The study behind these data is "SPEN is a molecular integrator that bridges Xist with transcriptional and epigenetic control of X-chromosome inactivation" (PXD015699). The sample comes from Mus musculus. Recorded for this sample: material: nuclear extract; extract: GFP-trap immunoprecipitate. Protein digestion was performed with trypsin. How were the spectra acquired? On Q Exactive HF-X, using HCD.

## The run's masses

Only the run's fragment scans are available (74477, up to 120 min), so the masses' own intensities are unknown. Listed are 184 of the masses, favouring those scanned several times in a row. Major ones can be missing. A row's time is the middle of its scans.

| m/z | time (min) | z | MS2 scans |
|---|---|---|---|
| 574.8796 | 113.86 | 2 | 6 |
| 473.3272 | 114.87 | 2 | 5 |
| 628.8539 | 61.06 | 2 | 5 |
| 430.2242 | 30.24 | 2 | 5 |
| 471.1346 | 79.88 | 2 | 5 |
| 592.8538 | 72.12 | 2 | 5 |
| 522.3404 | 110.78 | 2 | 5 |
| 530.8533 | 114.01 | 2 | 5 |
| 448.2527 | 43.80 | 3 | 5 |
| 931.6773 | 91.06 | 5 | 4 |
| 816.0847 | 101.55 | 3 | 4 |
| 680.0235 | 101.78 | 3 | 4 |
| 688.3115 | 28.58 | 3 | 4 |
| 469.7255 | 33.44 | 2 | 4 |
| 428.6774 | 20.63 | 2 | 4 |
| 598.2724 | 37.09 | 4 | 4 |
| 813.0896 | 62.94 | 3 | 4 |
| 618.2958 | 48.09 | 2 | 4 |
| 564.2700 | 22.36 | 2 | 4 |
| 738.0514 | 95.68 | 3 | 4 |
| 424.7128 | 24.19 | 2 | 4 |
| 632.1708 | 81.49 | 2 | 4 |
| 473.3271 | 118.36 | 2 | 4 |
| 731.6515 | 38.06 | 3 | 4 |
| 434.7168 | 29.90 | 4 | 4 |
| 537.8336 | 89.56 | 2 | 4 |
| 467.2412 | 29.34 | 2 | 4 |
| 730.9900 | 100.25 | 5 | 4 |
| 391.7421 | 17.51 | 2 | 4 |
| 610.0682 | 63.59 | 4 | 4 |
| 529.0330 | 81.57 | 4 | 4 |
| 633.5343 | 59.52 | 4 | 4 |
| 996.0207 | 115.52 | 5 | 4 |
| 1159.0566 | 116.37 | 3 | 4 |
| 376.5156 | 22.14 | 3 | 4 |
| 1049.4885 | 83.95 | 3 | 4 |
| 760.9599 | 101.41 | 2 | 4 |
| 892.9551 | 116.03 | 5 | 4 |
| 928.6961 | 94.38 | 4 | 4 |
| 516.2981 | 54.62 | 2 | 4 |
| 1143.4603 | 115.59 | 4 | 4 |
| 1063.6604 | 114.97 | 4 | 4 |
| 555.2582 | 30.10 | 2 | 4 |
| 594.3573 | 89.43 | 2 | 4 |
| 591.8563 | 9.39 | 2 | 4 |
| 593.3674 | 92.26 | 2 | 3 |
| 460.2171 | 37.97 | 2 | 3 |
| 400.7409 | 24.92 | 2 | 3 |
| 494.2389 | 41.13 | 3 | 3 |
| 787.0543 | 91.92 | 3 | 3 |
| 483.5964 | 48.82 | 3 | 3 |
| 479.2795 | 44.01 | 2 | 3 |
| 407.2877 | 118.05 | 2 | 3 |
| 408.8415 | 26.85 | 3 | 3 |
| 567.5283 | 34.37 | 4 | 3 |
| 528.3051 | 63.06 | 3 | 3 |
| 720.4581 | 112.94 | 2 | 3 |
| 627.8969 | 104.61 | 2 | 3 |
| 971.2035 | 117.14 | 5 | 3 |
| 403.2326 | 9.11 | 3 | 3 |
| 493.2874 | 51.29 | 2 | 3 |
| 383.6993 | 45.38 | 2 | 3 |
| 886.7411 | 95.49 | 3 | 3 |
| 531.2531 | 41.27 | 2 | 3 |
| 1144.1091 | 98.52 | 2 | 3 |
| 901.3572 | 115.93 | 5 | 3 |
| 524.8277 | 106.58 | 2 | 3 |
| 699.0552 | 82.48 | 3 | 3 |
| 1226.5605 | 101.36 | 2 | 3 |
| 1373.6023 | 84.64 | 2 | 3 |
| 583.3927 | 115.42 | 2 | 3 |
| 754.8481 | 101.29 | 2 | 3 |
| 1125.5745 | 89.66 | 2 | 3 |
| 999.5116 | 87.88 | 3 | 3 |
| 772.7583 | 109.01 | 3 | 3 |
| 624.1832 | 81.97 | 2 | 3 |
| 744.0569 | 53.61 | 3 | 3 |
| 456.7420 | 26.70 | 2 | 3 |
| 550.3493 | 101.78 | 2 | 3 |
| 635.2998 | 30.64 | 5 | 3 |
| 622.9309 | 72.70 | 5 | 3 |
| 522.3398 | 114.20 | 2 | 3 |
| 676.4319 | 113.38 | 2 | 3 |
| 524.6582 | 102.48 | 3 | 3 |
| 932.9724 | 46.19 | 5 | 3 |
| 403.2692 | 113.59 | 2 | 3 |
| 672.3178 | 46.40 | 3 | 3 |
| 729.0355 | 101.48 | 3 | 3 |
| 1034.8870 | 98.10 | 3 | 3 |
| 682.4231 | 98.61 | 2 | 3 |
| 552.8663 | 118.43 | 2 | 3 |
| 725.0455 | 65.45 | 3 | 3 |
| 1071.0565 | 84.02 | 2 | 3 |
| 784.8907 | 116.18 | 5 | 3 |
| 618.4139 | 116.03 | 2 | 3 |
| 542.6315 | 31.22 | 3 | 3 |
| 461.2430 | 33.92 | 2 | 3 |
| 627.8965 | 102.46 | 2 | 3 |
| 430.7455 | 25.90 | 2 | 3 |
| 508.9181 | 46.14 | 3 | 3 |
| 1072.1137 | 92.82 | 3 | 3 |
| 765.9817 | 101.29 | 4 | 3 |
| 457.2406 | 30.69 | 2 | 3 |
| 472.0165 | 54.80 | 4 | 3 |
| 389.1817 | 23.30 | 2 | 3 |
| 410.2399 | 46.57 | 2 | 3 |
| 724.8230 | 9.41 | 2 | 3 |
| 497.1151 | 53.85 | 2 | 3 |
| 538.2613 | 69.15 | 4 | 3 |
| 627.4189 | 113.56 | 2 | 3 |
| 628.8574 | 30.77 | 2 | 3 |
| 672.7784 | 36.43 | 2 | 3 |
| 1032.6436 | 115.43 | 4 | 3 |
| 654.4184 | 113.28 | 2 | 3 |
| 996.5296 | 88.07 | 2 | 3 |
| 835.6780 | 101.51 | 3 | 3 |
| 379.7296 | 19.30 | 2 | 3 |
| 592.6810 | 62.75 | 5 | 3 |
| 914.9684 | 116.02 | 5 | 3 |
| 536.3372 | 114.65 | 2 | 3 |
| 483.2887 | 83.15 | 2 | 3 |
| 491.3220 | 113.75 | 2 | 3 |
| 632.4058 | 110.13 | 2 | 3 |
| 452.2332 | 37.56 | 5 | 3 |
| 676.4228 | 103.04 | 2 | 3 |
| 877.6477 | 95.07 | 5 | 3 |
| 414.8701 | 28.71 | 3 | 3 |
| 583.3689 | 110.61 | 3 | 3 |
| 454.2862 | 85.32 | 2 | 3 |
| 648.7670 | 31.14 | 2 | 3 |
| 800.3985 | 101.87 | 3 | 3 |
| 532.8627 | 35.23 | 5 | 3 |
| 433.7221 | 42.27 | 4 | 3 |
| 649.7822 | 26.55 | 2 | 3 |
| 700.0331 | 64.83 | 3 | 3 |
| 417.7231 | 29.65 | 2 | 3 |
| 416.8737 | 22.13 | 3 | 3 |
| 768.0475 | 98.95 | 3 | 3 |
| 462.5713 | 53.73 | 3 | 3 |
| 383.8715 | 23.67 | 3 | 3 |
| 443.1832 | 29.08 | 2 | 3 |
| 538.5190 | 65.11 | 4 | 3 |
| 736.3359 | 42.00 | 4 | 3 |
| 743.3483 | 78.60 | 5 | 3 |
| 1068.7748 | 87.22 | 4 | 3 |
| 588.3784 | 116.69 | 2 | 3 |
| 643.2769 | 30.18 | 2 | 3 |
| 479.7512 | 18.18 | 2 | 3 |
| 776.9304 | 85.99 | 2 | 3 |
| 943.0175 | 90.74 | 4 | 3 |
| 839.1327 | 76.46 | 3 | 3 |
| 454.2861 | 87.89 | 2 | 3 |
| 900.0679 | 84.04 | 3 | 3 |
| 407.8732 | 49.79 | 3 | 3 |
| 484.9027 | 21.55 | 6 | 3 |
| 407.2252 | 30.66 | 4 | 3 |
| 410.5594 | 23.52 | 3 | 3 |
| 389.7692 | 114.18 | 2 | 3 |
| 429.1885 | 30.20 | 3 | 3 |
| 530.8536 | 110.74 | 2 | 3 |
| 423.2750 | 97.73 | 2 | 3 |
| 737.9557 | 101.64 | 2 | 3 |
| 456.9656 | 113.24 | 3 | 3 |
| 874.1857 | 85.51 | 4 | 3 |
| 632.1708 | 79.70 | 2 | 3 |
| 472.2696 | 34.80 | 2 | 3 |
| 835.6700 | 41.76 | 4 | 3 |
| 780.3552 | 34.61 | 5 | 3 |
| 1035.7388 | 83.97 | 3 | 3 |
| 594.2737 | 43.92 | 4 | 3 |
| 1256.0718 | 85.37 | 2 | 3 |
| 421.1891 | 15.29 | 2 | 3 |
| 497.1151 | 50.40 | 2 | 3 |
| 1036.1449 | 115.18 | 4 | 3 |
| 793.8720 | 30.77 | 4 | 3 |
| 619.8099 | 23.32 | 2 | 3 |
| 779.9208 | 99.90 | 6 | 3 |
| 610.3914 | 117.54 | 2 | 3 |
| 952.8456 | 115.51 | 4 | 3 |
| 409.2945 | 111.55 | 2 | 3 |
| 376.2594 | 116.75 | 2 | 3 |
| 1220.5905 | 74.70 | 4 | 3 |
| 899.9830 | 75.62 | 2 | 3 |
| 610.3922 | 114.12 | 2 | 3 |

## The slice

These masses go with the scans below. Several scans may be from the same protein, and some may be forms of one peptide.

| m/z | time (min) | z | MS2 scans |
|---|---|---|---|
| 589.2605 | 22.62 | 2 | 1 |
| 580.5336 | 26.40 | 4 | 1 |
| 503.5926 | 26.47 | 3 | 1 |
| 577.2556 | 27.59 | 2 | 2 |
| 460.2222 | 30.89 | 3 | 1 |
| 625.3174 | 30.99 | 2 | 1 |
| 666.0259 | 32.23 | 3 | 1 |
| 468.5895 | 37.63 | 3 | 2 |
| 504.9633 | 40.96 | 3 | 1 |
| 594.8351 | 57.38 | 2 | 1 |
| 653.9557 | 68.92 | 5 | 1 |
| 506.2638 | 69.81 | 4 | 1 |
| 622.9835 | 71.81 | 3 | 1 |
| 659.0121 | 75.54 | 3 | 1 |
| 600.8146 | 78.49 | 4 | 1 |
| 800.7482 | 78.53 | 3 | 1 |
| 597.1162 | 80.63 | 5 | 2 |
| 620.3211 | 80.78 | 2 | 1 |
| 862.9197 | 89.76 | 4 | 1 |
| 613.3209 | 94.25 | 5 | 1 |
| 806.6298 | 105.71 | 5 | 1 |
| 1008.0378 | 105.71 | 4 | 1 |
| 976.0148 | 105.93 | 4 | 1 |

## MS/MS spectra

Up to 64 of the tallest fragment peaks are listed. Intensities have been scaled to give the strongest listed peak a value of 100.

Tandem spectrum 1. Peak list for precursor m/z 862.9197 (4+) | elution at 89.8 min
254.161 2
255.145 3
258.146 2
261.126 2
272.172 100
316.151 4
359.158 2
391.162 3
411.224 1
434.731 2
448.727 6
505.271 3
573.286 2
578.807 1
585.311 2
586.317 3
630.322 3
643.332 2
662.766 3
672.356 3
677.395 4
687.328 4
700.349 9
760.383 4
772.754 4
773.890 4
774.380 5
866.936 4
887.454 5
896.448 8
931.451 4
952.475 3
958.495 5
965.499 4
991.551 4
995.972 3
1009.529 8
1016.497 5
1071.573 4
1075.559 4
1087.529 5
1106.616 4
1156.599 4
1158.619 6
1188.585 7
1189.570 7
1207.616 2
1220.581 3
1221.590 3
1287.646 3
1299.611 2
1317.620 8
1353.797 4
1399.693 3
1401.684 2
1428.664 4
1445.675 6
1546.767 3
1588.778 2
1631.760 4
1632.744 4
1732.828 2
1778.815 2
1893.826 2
What each peak is: 272.172 y_2; 258.146 y_4^2+; 630.322 y_5; 958.495 y_8; 1071.573 y_9; 1158.619 y_10; 1287.646 y_11; 1588.778 y_14; 1220.581 y_20^2+; 316.151 b_3; 672.356 b_6; 896.448 b_8; 448.727 b_8^2+; 1009.529 b_9; 505.271 b_9^2+; 1156.599 b_10; 578.807 b_10^2+; 1399.693 b_12; 700.349 b_12^2+; 1546.767 b_13; 773.890 b_13^2+; 1732.828 b_14; 866.936 b_14^2+; 1189.570 b_20^2+; 254.161 y_2-H2O; 255.145 y_2-NH3; 1016.497 y_17-H2O^2+; 411.224 b_4-H2O; 1401.684 b_24-NH3^2+; 359.158 internal-QET; 391.162 internal-FQD
Suggested sequence: LDSLKDSHIFQDFWQETAESLNTLDKDPR (99%)

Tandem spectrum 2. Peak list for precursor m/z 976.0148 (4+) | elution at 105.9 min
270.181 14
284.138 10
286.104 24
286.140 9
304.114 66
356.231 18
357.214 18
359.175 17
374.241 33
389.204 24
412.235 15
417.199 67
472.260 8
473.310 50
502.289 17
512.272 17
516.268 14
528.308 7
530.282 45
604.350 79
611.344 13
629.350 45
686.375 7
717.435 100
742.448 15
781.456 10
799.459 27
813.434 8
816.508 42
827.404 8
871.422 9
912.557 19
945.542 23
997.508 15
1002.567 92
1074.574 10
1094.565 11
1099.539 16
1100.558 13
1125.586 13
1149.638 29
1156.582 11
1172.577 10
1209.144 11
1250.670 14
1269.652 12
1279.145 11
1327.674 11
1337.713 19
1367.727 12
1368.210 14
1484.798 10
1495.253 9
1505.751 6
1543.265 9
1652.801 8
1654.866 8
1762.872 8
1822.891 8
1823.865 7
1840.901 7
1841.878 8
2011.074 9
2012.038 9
What each peak is: 374.241 y_3; 473.310 y_4; 604.350 y_5; 717.435 y_6; 816.508 y_7; 945.542 y_8; 1002.567 y_9; 1149.638 y_10; 1250.670 y_11; 1337.713 y_12; 1484.798 y_13; 1762.872 y_15; 1495.253 y_25^2+; 304.114 b_3; 417.199 b_4; 530.282 b_5; 629.350 b_6; 742.448 b_7; 799.459 b_8; 912.557 b_9; 2011.074 b_18; 1209.144 b_21^2+; 1543.265 b_27^2+; 356.231 y_3-H2O; 357.214 y_3-NH3; 286.104 b_3-H2O; 512.272 b_5-H2O; 611.344 b_6-H2O; 781.456 b_8-H2O; 1367.727 b_24-H2O^2+; 1368.210 b_24-NH3^2+; 389.204 a_4; 502.289 a_5; 270.181 internal-VLG; 284.138 internal-PW; 286.140 internal-GEV; 359.175 internal-MVQ; 412.235 internal-PWK; 472.260 internal-LMVQ
Suggested sequence: TSDLIVLGLPWKTTEQDLKDYFSTFGEVLMVQVK (99%)

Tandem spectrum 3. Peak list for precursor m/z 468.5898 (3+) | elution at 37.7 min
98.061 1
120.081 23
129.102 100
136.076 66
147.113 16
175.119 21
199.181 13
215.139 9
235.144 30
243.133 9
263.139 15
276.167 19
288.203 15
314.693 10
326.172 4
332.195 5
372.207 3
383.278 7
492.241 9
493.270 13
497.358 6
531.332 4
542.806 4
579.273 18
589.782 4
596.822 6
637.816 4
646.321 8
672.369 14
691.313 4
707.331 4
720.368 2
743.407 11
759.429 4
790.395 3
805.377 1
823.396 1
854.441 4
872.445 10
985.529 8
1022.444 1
What each peak is: 147.113 y_1; 332.195 y_3; 672.369 y_6; 743.407 y_7; 372.207 y_7^2+; 872.445 y_8; 985.529 y_9; 493.270 y_9^2+; 542.806 y_10^2+; 854.441 y_8-H2O; 129.102 a_2; 215.139 internal-IE-CO; 235.144 internal-VY-CO; 243.133 internal-IE; 263.139 internal-VY; 136.076 immonium Y
Suggested sequence: GVYVIEAPKDGQK (99%)

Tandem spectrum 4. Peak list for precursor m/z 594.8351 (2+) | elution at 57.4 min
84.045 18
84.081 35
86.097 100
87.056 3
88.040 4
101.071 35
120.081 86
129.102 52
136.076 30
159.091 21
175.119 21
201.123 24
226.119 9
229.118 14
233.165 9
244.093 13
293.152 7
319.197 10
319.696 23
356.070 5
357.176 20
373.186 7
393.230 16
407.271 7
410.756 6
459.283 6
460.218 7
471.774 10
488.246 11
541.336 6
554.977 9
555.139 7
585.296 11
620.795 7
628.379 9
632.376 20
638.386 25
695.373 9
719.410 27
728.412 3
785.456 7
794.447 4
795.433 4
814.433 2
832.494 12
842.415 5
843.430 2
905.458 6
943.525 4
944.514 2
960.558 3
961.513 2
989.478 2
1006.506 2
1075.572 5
What each peak is: 407.271 y_3; 632.376 y_5; 719.410 y_6; 832.494 y_7; 960.558 y_8; 1075.572 y_9; 229.118 b_2; 357.176 b_3; 129.102 y_1-H2O; 943.525 y_8-NH3; 471.774 y_8-H2O^2+; 201.123 a_2; 226.119 internal-PQ; 244.093 internal-DQ; 373.186 internal-PQF; 460.218 internal-SPQF; 84.045 immonium Q-NH3; 84.081 immonium K-NH3; 86.097 immonium L/I; 88.040 immonium D; 101.071 immonium Q; 120.081 immonium F
Suggested sequence: LDQISPQFIK (99%)

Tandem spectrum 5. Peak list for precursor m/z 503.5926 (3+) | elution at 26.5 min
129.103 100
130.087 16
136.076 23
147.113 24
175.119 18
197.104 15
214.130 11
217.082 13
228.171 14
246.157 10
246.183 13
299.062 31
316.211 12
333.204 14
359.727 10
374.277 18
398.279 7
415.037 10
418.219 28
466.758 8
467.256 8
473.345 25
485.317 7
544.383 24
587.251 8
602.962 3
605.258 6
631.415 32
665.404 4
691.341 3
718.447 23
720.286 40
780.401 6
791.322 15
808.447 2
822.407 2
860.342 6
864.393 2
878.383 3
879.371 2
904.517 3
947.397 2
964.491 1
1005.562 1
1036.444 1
What each peak is: 147.113 y_1; 246.183 y_2; 374.277 y_3; 473.345 y_4; 544.383 y_5; 631.415 y_6; 316.211 y_6^2+; 718.447 y_7; 359.727 y_7^2+; 904.517 y_9; 1005.562 y_10; 605.258 b_5; 720.286 b_6; 791.322 b_7; 129.103 y_1-H2O; 130.087 y_1-NH3; 228.171 y_2-H2O; 587.251 b_5-H2O; 860.342 b_8-H2O; 217.082 internal-TD; 398.279 internal-AVKV
Suggested sequence: KMDETDASSAVKVK (99%)

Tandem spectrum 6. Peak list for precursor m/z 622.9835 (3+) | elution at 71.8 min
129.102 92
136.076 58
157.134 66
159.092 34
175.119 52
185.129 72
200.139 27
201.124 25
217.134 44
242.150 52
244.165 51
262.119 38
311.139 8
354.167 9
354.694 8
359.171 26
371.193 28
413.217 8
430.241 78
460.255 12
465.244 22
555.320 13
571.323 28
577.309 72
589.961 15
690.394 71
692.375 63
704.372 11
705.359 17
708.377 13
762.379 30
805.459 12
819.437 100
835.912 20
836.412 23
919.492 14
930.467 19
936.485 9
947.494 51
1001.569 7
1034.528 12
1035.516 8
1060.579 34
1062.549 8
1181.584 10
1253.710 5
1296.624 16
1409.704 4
What each peak is: 692.375 y_5; 805.459 y_6; 919.492 y_7; 460.255 y_7^2+; 1034.528 y_8; 1181.584 y_9; 1296.624 y_10; 1409.704 y_11; 705.359 y_11^2+; 762.379 y_12^2+; 835.912 y_13^2+; 589.961 y_14^3+; 571.323 b_5; 129.102 y_1-H2O; 577.309 y_4-H2O; 359.171 internal-PFN; 136.076 immonium Y; 836.412 y_13^2+ isotope
Suggested sequence: VPFNIDFDNLPRYEK (99%)

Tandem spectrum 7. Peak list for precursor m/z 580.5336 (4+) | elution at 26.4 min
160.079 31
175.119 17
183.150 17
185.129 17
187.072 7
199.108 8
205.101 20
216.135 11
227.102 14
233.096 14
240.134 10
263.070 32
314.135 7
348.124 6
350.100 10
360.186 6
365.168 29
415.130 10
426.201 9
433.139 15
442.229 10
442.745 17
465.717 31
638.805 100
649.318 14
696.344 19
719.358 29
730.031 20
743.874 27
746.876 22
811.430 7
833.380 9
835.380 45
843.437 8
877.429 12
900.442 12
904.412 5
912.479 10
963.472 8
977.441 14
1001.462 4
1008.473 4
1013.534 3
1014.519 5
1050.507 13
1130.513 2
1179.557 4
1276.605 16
What each peak is: 649.318 y_6; 835.380 y_8; 963.472 y_9; 1050.507 y_10; 1179.557 y_11; 1276.605 y_12; 638.805 y_12^2+; 426.201 y_12^3+; 743.874 y_14^2+; 843.437 y_16^2+; 696.344 y_20^3+; 730.031 y_21^3+; 233.096 b_2; 348.124 b_3; 833.380 b_8; 465.717 b_9^2+; 877.429 b_17-H2O^2+; 205.101 a_2; 187.072 internal-DA; 199.108 internal-PE-CO; 216.135 internal-SK; 227.102 internal-PE; 314.135 internal-PES; 442.229 internal-PESK
Suggested sequence: MTDASQKAPLPESKGETSGQEK (99%)

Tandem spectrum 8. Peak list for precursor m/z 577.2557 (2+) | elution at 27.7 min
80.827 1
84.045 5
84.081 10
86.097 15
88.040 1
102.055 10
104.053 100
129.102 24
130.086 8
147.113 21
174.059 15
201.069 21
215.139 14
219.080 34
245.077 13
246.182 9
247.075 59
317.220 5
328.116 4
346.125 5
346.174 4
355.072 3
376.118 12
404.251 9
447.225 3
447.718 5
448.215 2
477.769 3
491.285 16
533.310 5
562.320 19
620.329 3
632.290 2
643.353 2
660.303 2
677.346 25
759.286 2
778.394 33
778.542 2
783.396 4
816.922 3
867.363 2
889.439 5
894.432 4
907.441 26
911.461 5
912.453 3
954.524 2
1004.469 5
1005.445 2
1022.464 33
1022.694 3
What each peak is: 147.113 y_1; 246.182 y_2; 317.220 y_3; 404.251 y_4; 491.285 y_5; 562.320 y_6; 677.346 y_7; 778.394 y_8; 907.441 y_9; 1022.464 y_10; 247.075 b_2; 376.118 b_3; 129.102 y_1-H2O; 130.086 y_1-NH3; 1005.445 y_10-NH3; 219.080 a_2; 245.077 internal-DE; 328.116 internal-DET-H2O; 346.125 internal-DET; 84.045 immonium E-H2O; 84.081 immonium K-NH3; 88.040 immonium D; 102.055 immonium E; 104.053 immonium M
Suggested sequence: MDETDASSAVK (99%)

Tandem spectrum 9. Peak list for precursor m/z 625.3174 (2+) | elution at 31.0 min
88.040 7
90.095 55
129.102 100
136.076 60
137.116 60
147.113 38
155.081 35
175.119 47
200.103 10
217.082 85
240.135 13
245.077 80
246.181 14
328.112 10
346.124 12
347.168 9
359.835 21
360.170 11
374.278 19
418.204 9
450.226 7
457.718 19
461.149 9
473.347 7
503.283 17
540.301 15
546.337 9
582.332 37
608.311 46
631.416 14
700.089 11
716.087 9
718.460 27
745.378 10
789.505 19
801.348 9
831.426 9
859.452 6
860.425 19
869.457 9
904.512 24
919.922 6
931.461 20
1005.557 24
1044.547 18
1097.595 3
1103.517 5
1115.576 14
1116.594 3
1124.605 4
Relative to scan 5, the neutral mass is about 259.14 Da lighter. Recurring here: that scan's y_1, y_2, y_3, y_4, y_6, y_9 and y_10. Moved by the same mass: scan 5's b_5 to 346.124 (b_3 here), b_6 to 461.149 (b_4 here).
What each peak is: 147.113 y_1; 246.181 y_2; 374.278 y_3; 473.347 y_4; 631.416 y_6; 904.512 y_9; 1005.557 y_10; 503.283 y_10^2+; 245.077 b_2; 346.124 b_3; 461.149 b_4; 1103.517 b_11; 129.102 y_1-H2O; 1116.594 y_11-H2O; 328.112 b_3-H2O; 88.040 a_1; 217.082 a_2
Suggested sequence: DETDASSAVKVK (99%)

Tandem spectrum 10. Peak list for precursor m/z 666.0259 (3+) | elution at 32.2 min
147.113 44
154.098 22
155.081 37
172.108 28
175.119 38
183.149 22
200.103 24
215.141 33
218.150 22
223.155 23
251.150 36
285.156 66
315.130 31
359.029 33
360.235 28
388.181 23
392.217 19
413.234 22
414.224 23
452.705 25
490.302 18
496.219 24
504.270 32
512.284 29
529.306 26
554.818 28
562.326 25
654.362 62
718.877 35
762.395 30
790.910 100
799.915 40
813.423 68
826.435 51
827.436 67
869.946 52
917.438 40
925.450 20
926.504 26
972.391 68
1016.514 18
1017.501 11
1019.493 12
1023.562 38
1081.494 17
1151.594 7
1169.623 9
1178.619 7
What each peak is: 147.113 y_1; 218.150 y_2; 392.217 y_4; 562.326 y_6; 827.436 y_8; 414.224 y_8^2+; 1178.619 y_11; 799.915 y_14^2+; 285.156 b_3; 1169.623 b_10; 1023.562 y_10-H2O; 512.284 y_10-H2O^2+; 790.910 y_14-H2O^2+
Suggested sequence: VGQIKEYHTLHQAVSSAK (90%)

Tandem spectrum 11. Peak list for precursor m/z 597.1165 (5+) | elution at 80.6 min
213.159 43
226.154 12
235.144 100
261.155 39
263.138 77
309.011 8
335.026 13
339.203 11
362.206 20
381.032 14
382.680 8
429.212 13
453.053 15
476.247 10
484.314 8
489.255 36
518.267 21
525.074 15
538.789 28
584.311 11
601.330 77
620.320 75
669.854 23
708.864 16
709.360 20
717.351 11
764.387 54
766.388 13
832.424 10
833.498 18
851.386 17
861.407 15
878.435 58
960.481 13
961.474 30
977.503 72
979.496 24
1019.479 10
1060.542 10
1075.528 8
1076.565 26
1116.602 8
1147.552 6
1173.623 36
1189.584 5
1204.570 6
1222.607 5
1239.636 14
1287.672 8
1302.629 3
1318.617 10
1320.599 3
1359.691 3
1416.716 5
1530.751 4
What each peak is: 261.155 y_2; 601.330 y_5; 764.387 y_6; 878.435 y_7; 977.503 y_8; 489.255 y_8^2+; 1076.565 y_9; 538.789 y_9^2+; 1239.636 y_10; 620.320 y_10^2+; 669.854 y_11^2+; 213.159 b_2; 1116.602 b_11; 1173.623 b_12; 1359.691 b_13; 1416.716 b_14; 708.864 b_14^2+; 861.407 y_7-NH3; 960.481 y_8-NH3; 1222.607 y_10-NH3; 226.154 internal-PK; 235.144 internal-VY-CO; 263.138 internal-VY; 362.206 internal-VYV; 476.247 internal-YVVN; 709.360 b_14^2+ isotope
Suggested sequence: LVEGILHAPDAGWGNLVYVVNYPKDNK (99%)

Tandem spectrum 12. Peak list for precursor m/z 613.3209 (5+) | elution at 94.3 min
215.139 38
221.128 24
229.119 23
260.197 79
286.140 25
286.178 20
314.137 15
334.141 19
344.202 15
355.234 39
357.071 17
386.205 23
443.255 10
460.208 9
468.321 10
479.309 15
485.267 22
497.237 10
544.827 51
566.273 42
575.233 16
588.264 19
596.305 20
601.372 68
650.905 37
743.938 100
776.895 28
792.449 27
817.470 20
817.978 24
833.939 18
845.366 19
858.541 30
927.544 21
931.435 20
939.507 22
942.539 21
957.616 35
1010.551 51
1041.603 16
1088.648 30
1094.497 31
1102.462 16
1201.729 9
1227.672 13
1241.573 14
What each peak is: 260.197 y_2; 858.541 y_7; 957.616 y_8; 479.309 y_8^2+; 1088.648 y_9; 544.827 y_9^2+; 1201.729 y_10; 601.372 y_10^2+; 650.905 y_11^2+; 743.938 y_13^2+; 817.470 y_14^2+; 460.208 b_4; 575.233 b_5; 931.435 b_8; 1094.497 b_9; 1241.573 b_10; 314.137 b_3-H2O; 229.119 internal-DL; 286.140 internal-GEV; 334.141 internal-FGE; 344.202 internal-VLM; 817.978 y_14^2+ isotope
Suggested sequence: TTEQDLKDYFSTFGEVLMVQVKKDLK (99%)

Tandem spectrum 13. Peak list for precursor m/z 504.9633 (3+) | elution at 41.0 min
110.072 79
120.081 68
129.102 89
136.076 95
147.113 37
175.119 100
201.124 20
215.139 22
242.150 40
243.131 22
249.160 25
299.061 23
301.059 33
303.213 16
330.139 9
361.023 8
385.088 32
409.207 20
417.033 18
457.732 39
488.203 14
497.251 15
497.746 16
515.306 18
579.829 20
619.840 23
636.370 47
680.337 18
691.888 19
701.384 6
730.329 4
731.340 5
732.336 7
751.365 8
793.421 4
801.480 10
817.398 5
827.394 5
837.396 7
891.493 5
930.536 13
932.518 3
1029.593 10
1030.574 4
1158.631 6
What each peak is: 147.113 y_1; 303.213 y_2; 930.536 y_7; 1029.593 y_8; 515.306 y_8^2+; 1158.631 y_9; 579.829 y_9^2+; 636.370 y_10^2+; 242.150 b_2; 129.102 y_1-H2O; 691.888 y_11-NH3^2+
Suggested sequence: LQLEVEEQLKRK (99%)

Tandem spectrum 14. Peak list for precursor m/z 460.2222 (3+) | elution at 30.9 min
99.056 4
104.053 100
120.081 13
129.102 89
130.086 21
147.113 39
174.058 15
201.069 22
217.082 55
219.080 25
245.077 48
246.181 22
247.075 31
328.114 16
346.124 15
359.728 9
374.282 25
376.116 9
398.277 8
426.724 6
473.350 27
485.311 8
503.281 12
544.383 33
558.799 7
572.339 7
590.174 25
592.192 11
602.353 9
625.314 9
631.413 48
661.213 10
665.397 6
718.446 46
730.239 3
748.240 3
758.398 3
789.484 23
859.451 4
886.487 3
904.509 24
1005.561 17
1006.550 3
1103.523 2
Against scan 9, this peptide measures about 129.02 Da heavier. Recurring here: that scan's y_1, y_2, y_4, y_6, y_9, y_10 and y_10^2+. Moved by the same mass: that scan's b_4 to 590.174 (b_5 here).
What each peak is: 147.113 y_1; 246.181 y_2; 473.350 y_4; 544.383 y_5; 631.413 y_6; 718.446 y_7; 359.728 y_7^2+; 789.484 y_8; 904.509 y_9; 1005.561 y_10; 503.281 y_10^2+; 558.799 y_11^2+; 590.174 b_5; 661.213 b_6; 748.240 b_7; 129.102 y_1-H2O; 130.086 y_1-NH3; 730.239 b_7-H2O; 217.082 internal-TD; 328.114 internal-DE[Dehydrated]T; 398.277 internal-AVKV; 104.053 immonium M
Suggested sequence: M[Oxidation]DE[Dehydrated]TDASSAVKVK (80%); alternatively M[Oxidation]D[Dehydrated]ETDASSAVKVK (10%)
Localization is not certain.

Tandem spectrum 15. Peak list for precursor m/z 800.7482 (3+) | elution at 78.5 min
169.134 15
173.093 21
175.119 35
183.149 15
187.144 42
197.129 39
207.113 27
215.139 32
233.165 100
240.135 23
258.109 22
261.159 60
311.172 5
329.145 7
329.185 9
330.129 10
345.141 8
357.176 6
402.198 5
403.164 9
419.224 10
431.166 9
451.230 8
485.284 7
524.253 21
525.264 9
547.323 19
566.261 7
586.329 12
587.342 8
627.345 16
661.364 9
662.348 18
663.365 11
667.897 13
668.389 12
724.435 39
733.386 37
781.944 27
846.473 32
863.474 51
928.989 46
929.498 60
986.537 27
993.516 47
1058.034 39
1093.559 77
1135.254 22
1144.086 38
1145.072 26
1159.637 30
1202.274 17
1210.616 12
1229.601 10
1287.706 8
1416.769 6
What each peak is: 175.119 y_1; 667.897 y_11^2+; 724.435 y_12^2+; 781.944 y_13^2+; 863.474 y_14^2+; 928.989 y_15^2+; 993.516 y_16^2+; 1058.034 y_17^2+; 1093.559 y_18^2+; 1144.086 y_19^2+; 215.139 b_2; 197.129 b_2-H2O; 187.144 a_2; 330.129 internal-AEE; 929.498 y_15^2+ isotope
Suggested sequence: ITAEEMYDIFGKYGPIRQIR (99%)

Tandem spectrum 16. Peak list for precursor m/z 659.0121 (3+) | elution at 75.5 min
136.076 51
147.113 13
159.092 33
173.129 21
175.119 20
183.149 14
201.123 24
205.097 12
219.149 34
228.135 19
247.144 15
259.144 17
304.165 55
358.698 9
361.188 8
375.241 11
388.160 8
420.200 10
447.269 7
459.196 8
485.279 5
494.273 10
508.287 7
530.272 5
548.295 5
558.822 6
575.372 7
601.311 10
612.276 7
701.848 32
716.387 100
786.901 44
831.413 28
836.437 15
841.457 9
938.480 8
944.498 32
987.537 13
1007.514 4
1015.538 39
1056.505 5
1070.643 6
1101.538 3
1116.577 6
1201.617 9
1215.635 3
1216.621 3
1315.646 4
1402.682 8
What each peak is: 175.119 y_1; 420.200 y_3; 548.295 y_4; 716.387 y_6; 358.698 y_6^2+; 831.413 y_7; 944.498 y_8; 1015.538 y_9; 1201.617 y_10; 601.311 y_10^2+; 1315.646 y_11; 1402.682 y_12; 701.848 y_12^2+; 786.901 y_14^2+; 836.437 y_15^2+; 938.480 y_17^2+; 304.165 b_3; 173.129 internal-IS-CO; 201.123 internal-IS; 205.097 internal-GF; 219.149 internal-FV-CO; 247.144 internal-FV; 361.188 internal-GFVG; 388.160 internal-SNW; 459.196 internal-SNWA; 159.092 immonium W
Suggested sequence: VGFVGISNWALDPAKMNR (99%)

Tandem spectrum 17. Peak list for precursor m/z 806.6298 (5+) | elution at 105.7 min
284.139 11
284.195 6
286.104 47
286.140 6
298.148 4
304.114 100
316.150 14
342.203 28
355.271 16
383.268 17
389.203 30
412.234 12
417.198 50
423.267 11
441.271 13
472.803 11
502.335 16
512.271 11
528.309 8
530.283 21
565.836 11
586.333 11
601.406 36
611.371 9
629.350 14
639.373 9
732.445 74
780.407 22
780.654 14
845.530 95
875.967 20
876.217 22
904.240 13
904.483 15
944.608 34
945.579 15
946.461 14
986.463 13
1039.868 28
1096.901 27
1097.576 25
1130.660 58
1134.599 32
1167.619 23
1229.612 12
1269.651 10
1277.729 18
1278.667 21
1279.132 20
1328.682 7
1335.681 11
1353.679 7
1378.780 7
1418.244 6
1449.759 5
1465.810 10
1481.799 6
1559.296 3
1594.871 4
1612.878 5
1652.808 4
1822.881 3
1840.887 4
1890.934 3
Relative to scan 2, this peptide measures about 128.08 Da heavier. Recurring here: scan 2's b_3, b_4, b_5 and b_6. Moved by the same mass: scan 2's y_3 to 502.335 (y_4 here), y_4 to 601.406 (y_5 here), y_5 to 732.445 (y_6 here), y_6 to 845.530 (y_7 here), y_9 to 1130.660 (y_10 here).
What each peak is: 502.335 y_4; 601.406 y_5; 732.445 y_6; 845.530 y_7; 423.267 y_7^2+; 472.803 y_8^2+; 1130.660 y_10; 565.836 y_10^2+; 1277.729 y_11; 639.373 y_11^2+; 1378.780 y_12; 1465.810 y_13; 1612.878 y_14; 1353.679 y_23^2+; 1559.296 y_26^2+; 1039.868 y_26^3+; 304.114 b_3; 417.198 b_4; 530.283 b_5; 629.350 b_6; 1594.871 y_14-H2O; 286.104 b_3-H2O; 512.271 b_5-H2O; 389.203 a_4; 284.139 internal-PW; 284.195 internal-LGL; 286.140 internal-GEV; 316.150 internal-SDL; 342.203 internal-DLI; 383.268 internal-IVLG; 412.234 internal-PWK; 441.271 internal-DLIV
Suggested sequence: TSDLIVLGLPWKTTEQDLKDYFSTFGEVLMVQVKK (99%)

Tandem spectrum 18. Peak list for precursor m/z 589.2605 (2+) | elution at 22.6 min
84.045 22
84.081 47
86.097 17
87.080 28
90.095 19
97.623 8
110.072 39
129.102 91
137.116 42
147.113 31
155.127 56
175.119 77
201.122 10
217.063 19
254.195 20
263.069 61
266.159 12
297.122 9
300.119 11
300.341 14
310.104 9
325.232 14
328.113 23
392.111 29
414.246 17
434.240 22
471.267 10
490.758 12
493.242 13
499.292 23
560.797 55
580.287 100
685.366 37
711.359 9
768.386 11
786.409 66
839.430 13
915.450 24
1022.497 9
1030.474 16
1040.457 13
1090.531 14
What each peak is: 155.127 y_1; 254.195 y_2; 325.232 y_3; 499.292 y_5; 685.366 y_7; 786.409 y_8; 915.450 y_9; 1030.474 y_10; 263.069 b_2; 392.111 b_3; 137.116 y_1-H2O; 328.113 b_3-CH4SO; 84.045 immonium E-H2O
Suggested sequence: M[Oxidation]DETDASSAVK[Label:13C(6)15N(2)] (99%)

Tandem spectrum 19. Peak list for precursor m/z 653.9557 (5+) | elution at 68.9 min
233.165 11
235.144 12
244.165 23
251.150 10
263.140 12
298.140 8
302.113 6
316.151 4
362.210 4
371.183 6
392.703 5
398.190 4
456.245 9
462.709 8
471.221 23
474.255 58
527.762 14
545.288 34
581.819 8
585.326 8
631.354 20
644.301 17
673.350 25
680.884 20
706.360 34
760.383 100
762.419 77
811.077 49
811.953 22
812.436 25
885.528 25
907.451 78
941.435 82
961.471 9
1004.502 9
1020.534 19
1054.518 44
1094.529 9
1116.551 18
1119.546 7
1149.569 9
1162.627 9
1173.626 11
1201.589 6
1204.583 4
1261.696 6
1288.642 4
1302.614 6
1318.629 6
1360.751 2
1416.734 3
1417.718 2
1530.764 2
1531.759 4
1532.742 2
Compared with scan 11, this peptide measures about 284.20 Da heavier. Recurring here: scan 11's b_12 and b_14. Shifted by that mass, divided by the ion's charge: that scan's y_5 to 885.528 (y_7 here), y_7 to 1162.627 (y_9 here), y_8 to 1261.696 (y_10 here), y_8^2+ to 631.354 (y_10^2+ here), y_9 to 1360.751 (y_11 here).
What each peak is: 885.528 y_7; 1162.627 y_9; 581.819 y_9^2+; 1261.696 y_10; 631.354 y_10^2+; 1360.751 y_11; 680.884 y_11^2+; 762.419 y_12^2+; 811.953 y_13^2+; 1173.626 b_12; 1416.734 b_14; 1530.764 b_15
Suggested sequence: LVEGILHAPDAGWGNLVYVVNYPKDNKRK (90%)
Further peaks fit a co-eluting peptide: WDKVDPAELFSQAPTEK (3+), giving 302.113 b_2; 474.255 y_4; 644.301 b_5; 673.350 y_6; 760.383 y_7; 907.451 y_8; 941.435 b_8; 1020.534 y_9; 1054.518 b_9; 1149.569 y_10; 1201.589 b_10; 1531.759 y_14

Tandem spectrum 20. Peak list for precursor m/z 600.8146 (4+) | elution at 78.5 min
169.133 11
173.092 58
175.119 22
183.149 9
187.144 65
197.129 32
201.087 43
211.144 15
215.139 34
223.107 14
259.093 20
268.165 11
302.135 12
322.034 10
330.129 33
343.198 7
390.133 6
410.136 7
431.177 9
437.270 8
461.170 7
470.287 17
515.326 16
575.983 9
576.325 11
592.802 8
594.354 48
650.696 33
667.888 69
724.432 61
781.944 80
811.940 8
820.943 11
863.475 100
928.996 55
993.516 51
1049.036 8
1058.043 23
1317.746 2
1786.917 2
Same neutral mass as scan 15, in a different charge state and at about the same time. Recurring here: scan 15's y_1, y_11^2+, y_12^2+, y_13^2+, y_14^2+, y_15^2+, y_16^2+ and y_17^2+.
What each peak is: 175.119 y_1; 594.354 y_10^2+; 667.888 y_11^2+; 724.432 y_12^2+; 781.944 y_13^2+; 863.475 y_14^2+; 575.983 y_14^3+; 928.996 y_15^2+; 993.516 y_16^2+; 1058.043 y_17^2+; 215.139 b_2; 1317.746 y_11-NH3; 1049.036 y_17-H2O^2+; 197.129 b_2-H2O; 268.165 b_3-H2O; 187.144 a_2; 173.092 internal-TA; 183.149 internal-PI-CO; 201.087 internal-AE; 211.144 internal-PI; 259.093 internal-EE; 302.135 internal-TAE; 330.129 internal-AEE; 390.133 internal-EEM; 410.136 internal-MYD; 431.177 internal-TAEE; 461.170 internal-AEEM
Suggested sequence: ITAEEMYDIFGKYGPIRQIR (99%)

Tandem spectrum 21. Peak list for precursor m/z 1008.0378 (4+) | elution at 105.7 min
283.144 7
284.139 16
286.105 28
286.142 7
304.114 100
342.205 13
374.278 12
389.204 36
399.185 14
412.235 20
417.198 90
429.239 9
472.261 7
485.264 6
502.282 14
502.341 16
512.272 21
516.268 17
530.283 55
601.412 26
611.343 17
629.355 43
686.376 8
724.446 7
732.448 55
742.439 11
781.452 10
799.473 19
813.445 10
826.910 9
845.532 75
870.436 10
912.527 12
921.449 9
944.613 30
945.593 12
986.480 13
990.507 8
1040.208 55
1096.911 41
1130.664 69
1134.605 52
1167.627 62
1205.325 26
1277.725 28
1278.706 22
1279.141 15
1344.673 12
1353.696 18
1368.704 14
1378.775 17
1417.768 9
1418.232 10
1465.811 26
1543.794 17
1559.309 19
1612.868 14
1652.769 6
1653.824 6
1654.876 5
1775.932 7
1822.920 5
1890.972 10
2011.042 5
The same neutral mass as scan 17, in a different charge state and at about the same time. Recurring here: scan 17's y_7, y_10, y_11, y_12, y_13, y_14, y_23^2+ and y_26^2+.
What each peak is: 374.278 y_3; 502.341 y_4; 601.412 y_5; 732.448 y_6; 845.532 y_7; 944.613 y_8; 1130.664 y_10; 1277.725 y_11; 1378.775 y_12; 1465.811 y_13; 1612.868 y_14; 1775.932 y_15; 1890.972 y_16; 1353.696 y_23^2+; 1559.309 y_26^2+; 304.114 b_3; 417.198 b_4; 530.283 b_5; 629.355 b_6; 742.439 b_7; 912.527 b_9; 2011.042 b_18; 1344.673 y_23-H2O^2+; 286.105 b_3-H2O; 399.185 b_4-H2O; 512.272 b_5-H2O; 611.343 b_6-H2O; 781.452 b_8-H2O; 389.204 a_4; 284.139 internal-PW; 286.142 internal-GEV; 342.205 internal-DLI; 412.235 internal-PWK; 472.261 internal-LMVQ
Suggested sequence: TSDLIVLGLPWKTTEQDLKDYFSTFGEVLMVQVKK (99%)

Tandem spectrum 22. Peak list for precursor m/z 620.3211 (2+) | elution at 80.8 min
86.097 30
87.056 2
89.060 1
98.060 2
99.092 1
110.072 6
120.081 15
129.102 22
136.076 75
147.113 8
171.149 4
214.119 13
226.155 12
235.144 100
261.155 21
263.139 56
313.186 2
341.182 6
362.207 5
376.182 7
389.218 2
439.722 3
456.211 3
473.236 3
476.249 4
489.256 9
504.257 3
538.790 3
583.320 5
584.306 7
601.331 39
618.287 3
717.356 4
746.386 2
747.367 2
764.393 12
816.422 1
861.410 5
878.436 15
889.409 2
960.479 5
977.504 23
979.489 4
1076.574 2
Compared with scan 11, the neutral mass is about 1741.92 Da lighter. Shared peaks include that scan's y_2, y_5, y_6, y_7, y_8, y_8^2+, y_9 and y_9^2+.
What each peak is: 147.113 y_1; 261.155 y_2; 376.182 y_3; 601.331 y_5; 764.393 y_6; 878.436 y_7; 439.722 y_7^2+; 977.504 y_8; 489.256 y_8^2+; 1076.574 y_9; 538.790 y_9^2+; 263.139 b_2; 362.207 b_3; 476.249 b_4; 979.489 b_8; 129.102 y_1-H2O; 583.320 y_5-H2O; 584.306 y_5-NH3; 746.386 y_6-H2O; 747.367 y_6-NH3; 861.410 y_7-NH3; 960.479 y_8-NH3; 235.144 a_2; 214.119 internal-VN; 226.155 internal-PK; 313.186 internal-VVN; 341.182 internal-PKD; 389.218 internal-YPK; 87.056 immonium N; 136.076 immonium Y
Suggested sequence: YVVNYPKDNK (99%)

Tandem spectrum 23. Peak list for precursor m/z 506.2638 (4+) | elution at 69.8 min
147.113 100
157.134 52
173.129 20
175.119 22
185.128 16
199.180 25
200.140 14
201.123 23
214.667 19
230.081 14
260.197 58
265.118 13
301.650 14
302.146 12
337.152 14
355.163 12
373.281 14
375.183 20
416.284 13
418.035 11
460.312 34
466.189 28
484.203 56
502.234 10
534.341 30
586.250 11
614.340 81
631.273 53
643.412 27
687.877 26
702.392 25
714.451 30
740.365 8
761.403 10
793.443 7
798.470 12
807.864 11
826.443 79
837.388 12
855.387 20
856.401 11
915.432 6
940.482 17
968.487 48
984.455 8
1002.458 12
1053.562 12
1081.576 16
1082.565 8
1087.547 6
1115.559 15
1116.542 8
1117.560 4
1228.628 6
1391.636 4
What each peak is: 147.113 y_1; 260.197 y_2; 373.281 y_3; 460.312 y_4; 614.340 y_10^2+; 687.877 y_11^2+; 761.403 y_12^2+; 355.163 b_3-NH3; 484.203 b_4-NH3; 631.273 b_5-NH3
Suggested sequence: QDKEFFGLRDYYSLIK (90%)

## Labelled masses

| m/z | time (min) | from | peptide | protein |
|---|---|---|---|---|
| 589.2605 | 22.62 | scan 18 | M[Oxidation]DETDASSAVK[Label:13C(6)15N(2)] | Tardbp |
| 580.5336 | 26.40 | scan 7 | MTDASQKAPLPESKGETSGQEK | Rnf213 |
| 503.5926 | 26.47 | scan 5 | KMDETDASSAVKVK | Tardbp |
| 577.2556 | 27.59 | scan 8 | MDETDASSAVK | Tardbp |
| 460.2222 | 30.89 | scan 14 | M[Oxidation]DE[Dehydrated]TDASSAVKVK (site uncertain) | Tardbp |
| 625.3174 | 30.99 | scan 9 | DETDASSAVKVK | Tardbp |
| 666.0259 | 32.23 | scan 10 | VGQIKEYHTLHQAVSSAK | Rnf213 |
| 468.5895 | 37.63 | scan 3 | GVYVIEAPKDGQK | Rnf213 |
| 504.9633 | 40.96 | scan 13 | LQLEVEEQLKRK | Haus4 |
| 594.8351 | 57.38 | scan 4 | LDQISPQFIK | Rnf213 |
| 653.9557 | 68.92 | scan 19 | LVEGILHAPDAGWGNLVYVVNYPKDNKRK | Tardbp |
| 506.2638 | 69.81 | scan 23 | QDKEFFGLRDYYSLIK | Rnf213 |
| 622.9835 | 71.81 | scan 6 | VPFNIDFDNLPRYEK | Rnf213 |
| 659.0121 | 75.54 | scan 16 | VGFVGISNWALDPAKMNR | Rnf213 |
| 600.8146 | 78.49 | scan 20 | ITAEEMYDIFGKYGPIRQIR | Sf3b6 |
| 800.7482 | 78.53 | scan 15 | ITAEEMYDIFGKYGPIRQIR | Sf3b6 |
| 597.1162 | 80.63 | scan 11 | LVEGILHAPDAGWGNLVYVVNYPKDNK | Tardbp |
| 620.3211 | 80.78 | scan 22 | YVVNYPKDNK | Tardbp |
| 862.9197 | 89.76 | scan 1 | LDSLKDSHIFQDFWQETAESLNTLDKDPR | Rnf213 |
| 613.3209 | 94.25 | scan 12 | TTEQDLKDYFSTFGEVLMVQVKKDLK | Tardbp |
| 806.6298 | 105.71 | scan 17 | TSDLIVLGLPWKTTEQDLKDYFSTFGEVLMVQVKK | Tardbp |
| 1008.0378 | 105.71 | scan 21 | TSDLIVLGLPWKTTEQDLKDYFSTFGEVLMVQVKK | Tardbp |
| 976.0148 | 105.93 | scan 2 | TSDLIVLGLPWKTTEQDLKDYFSTFGEVLMVQVK | Tardbp |

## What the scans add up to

- Scans 1, 3, 4, 6, 7, 10, 16 and 23: 8 peptides of E3 ubiquitin-protein ligase RNF213 (Rnf213, E9Q555). These scans cover residues 221-242, 1200-1228, 1303-1320, 1356-1365, 1507-1519, 2320-2334, 2840-2857 and 2907-2922 of its 5148 residues.
- Scans 2, 5, 8, 9, 11, 12, 14, 17, 18, 19, 21 and 22: 10 peptides of TAR DNA-binding protein 43 (Tardbp, Q921F2). These scans cover residues 56-97 and 103-140 of its 414 residues.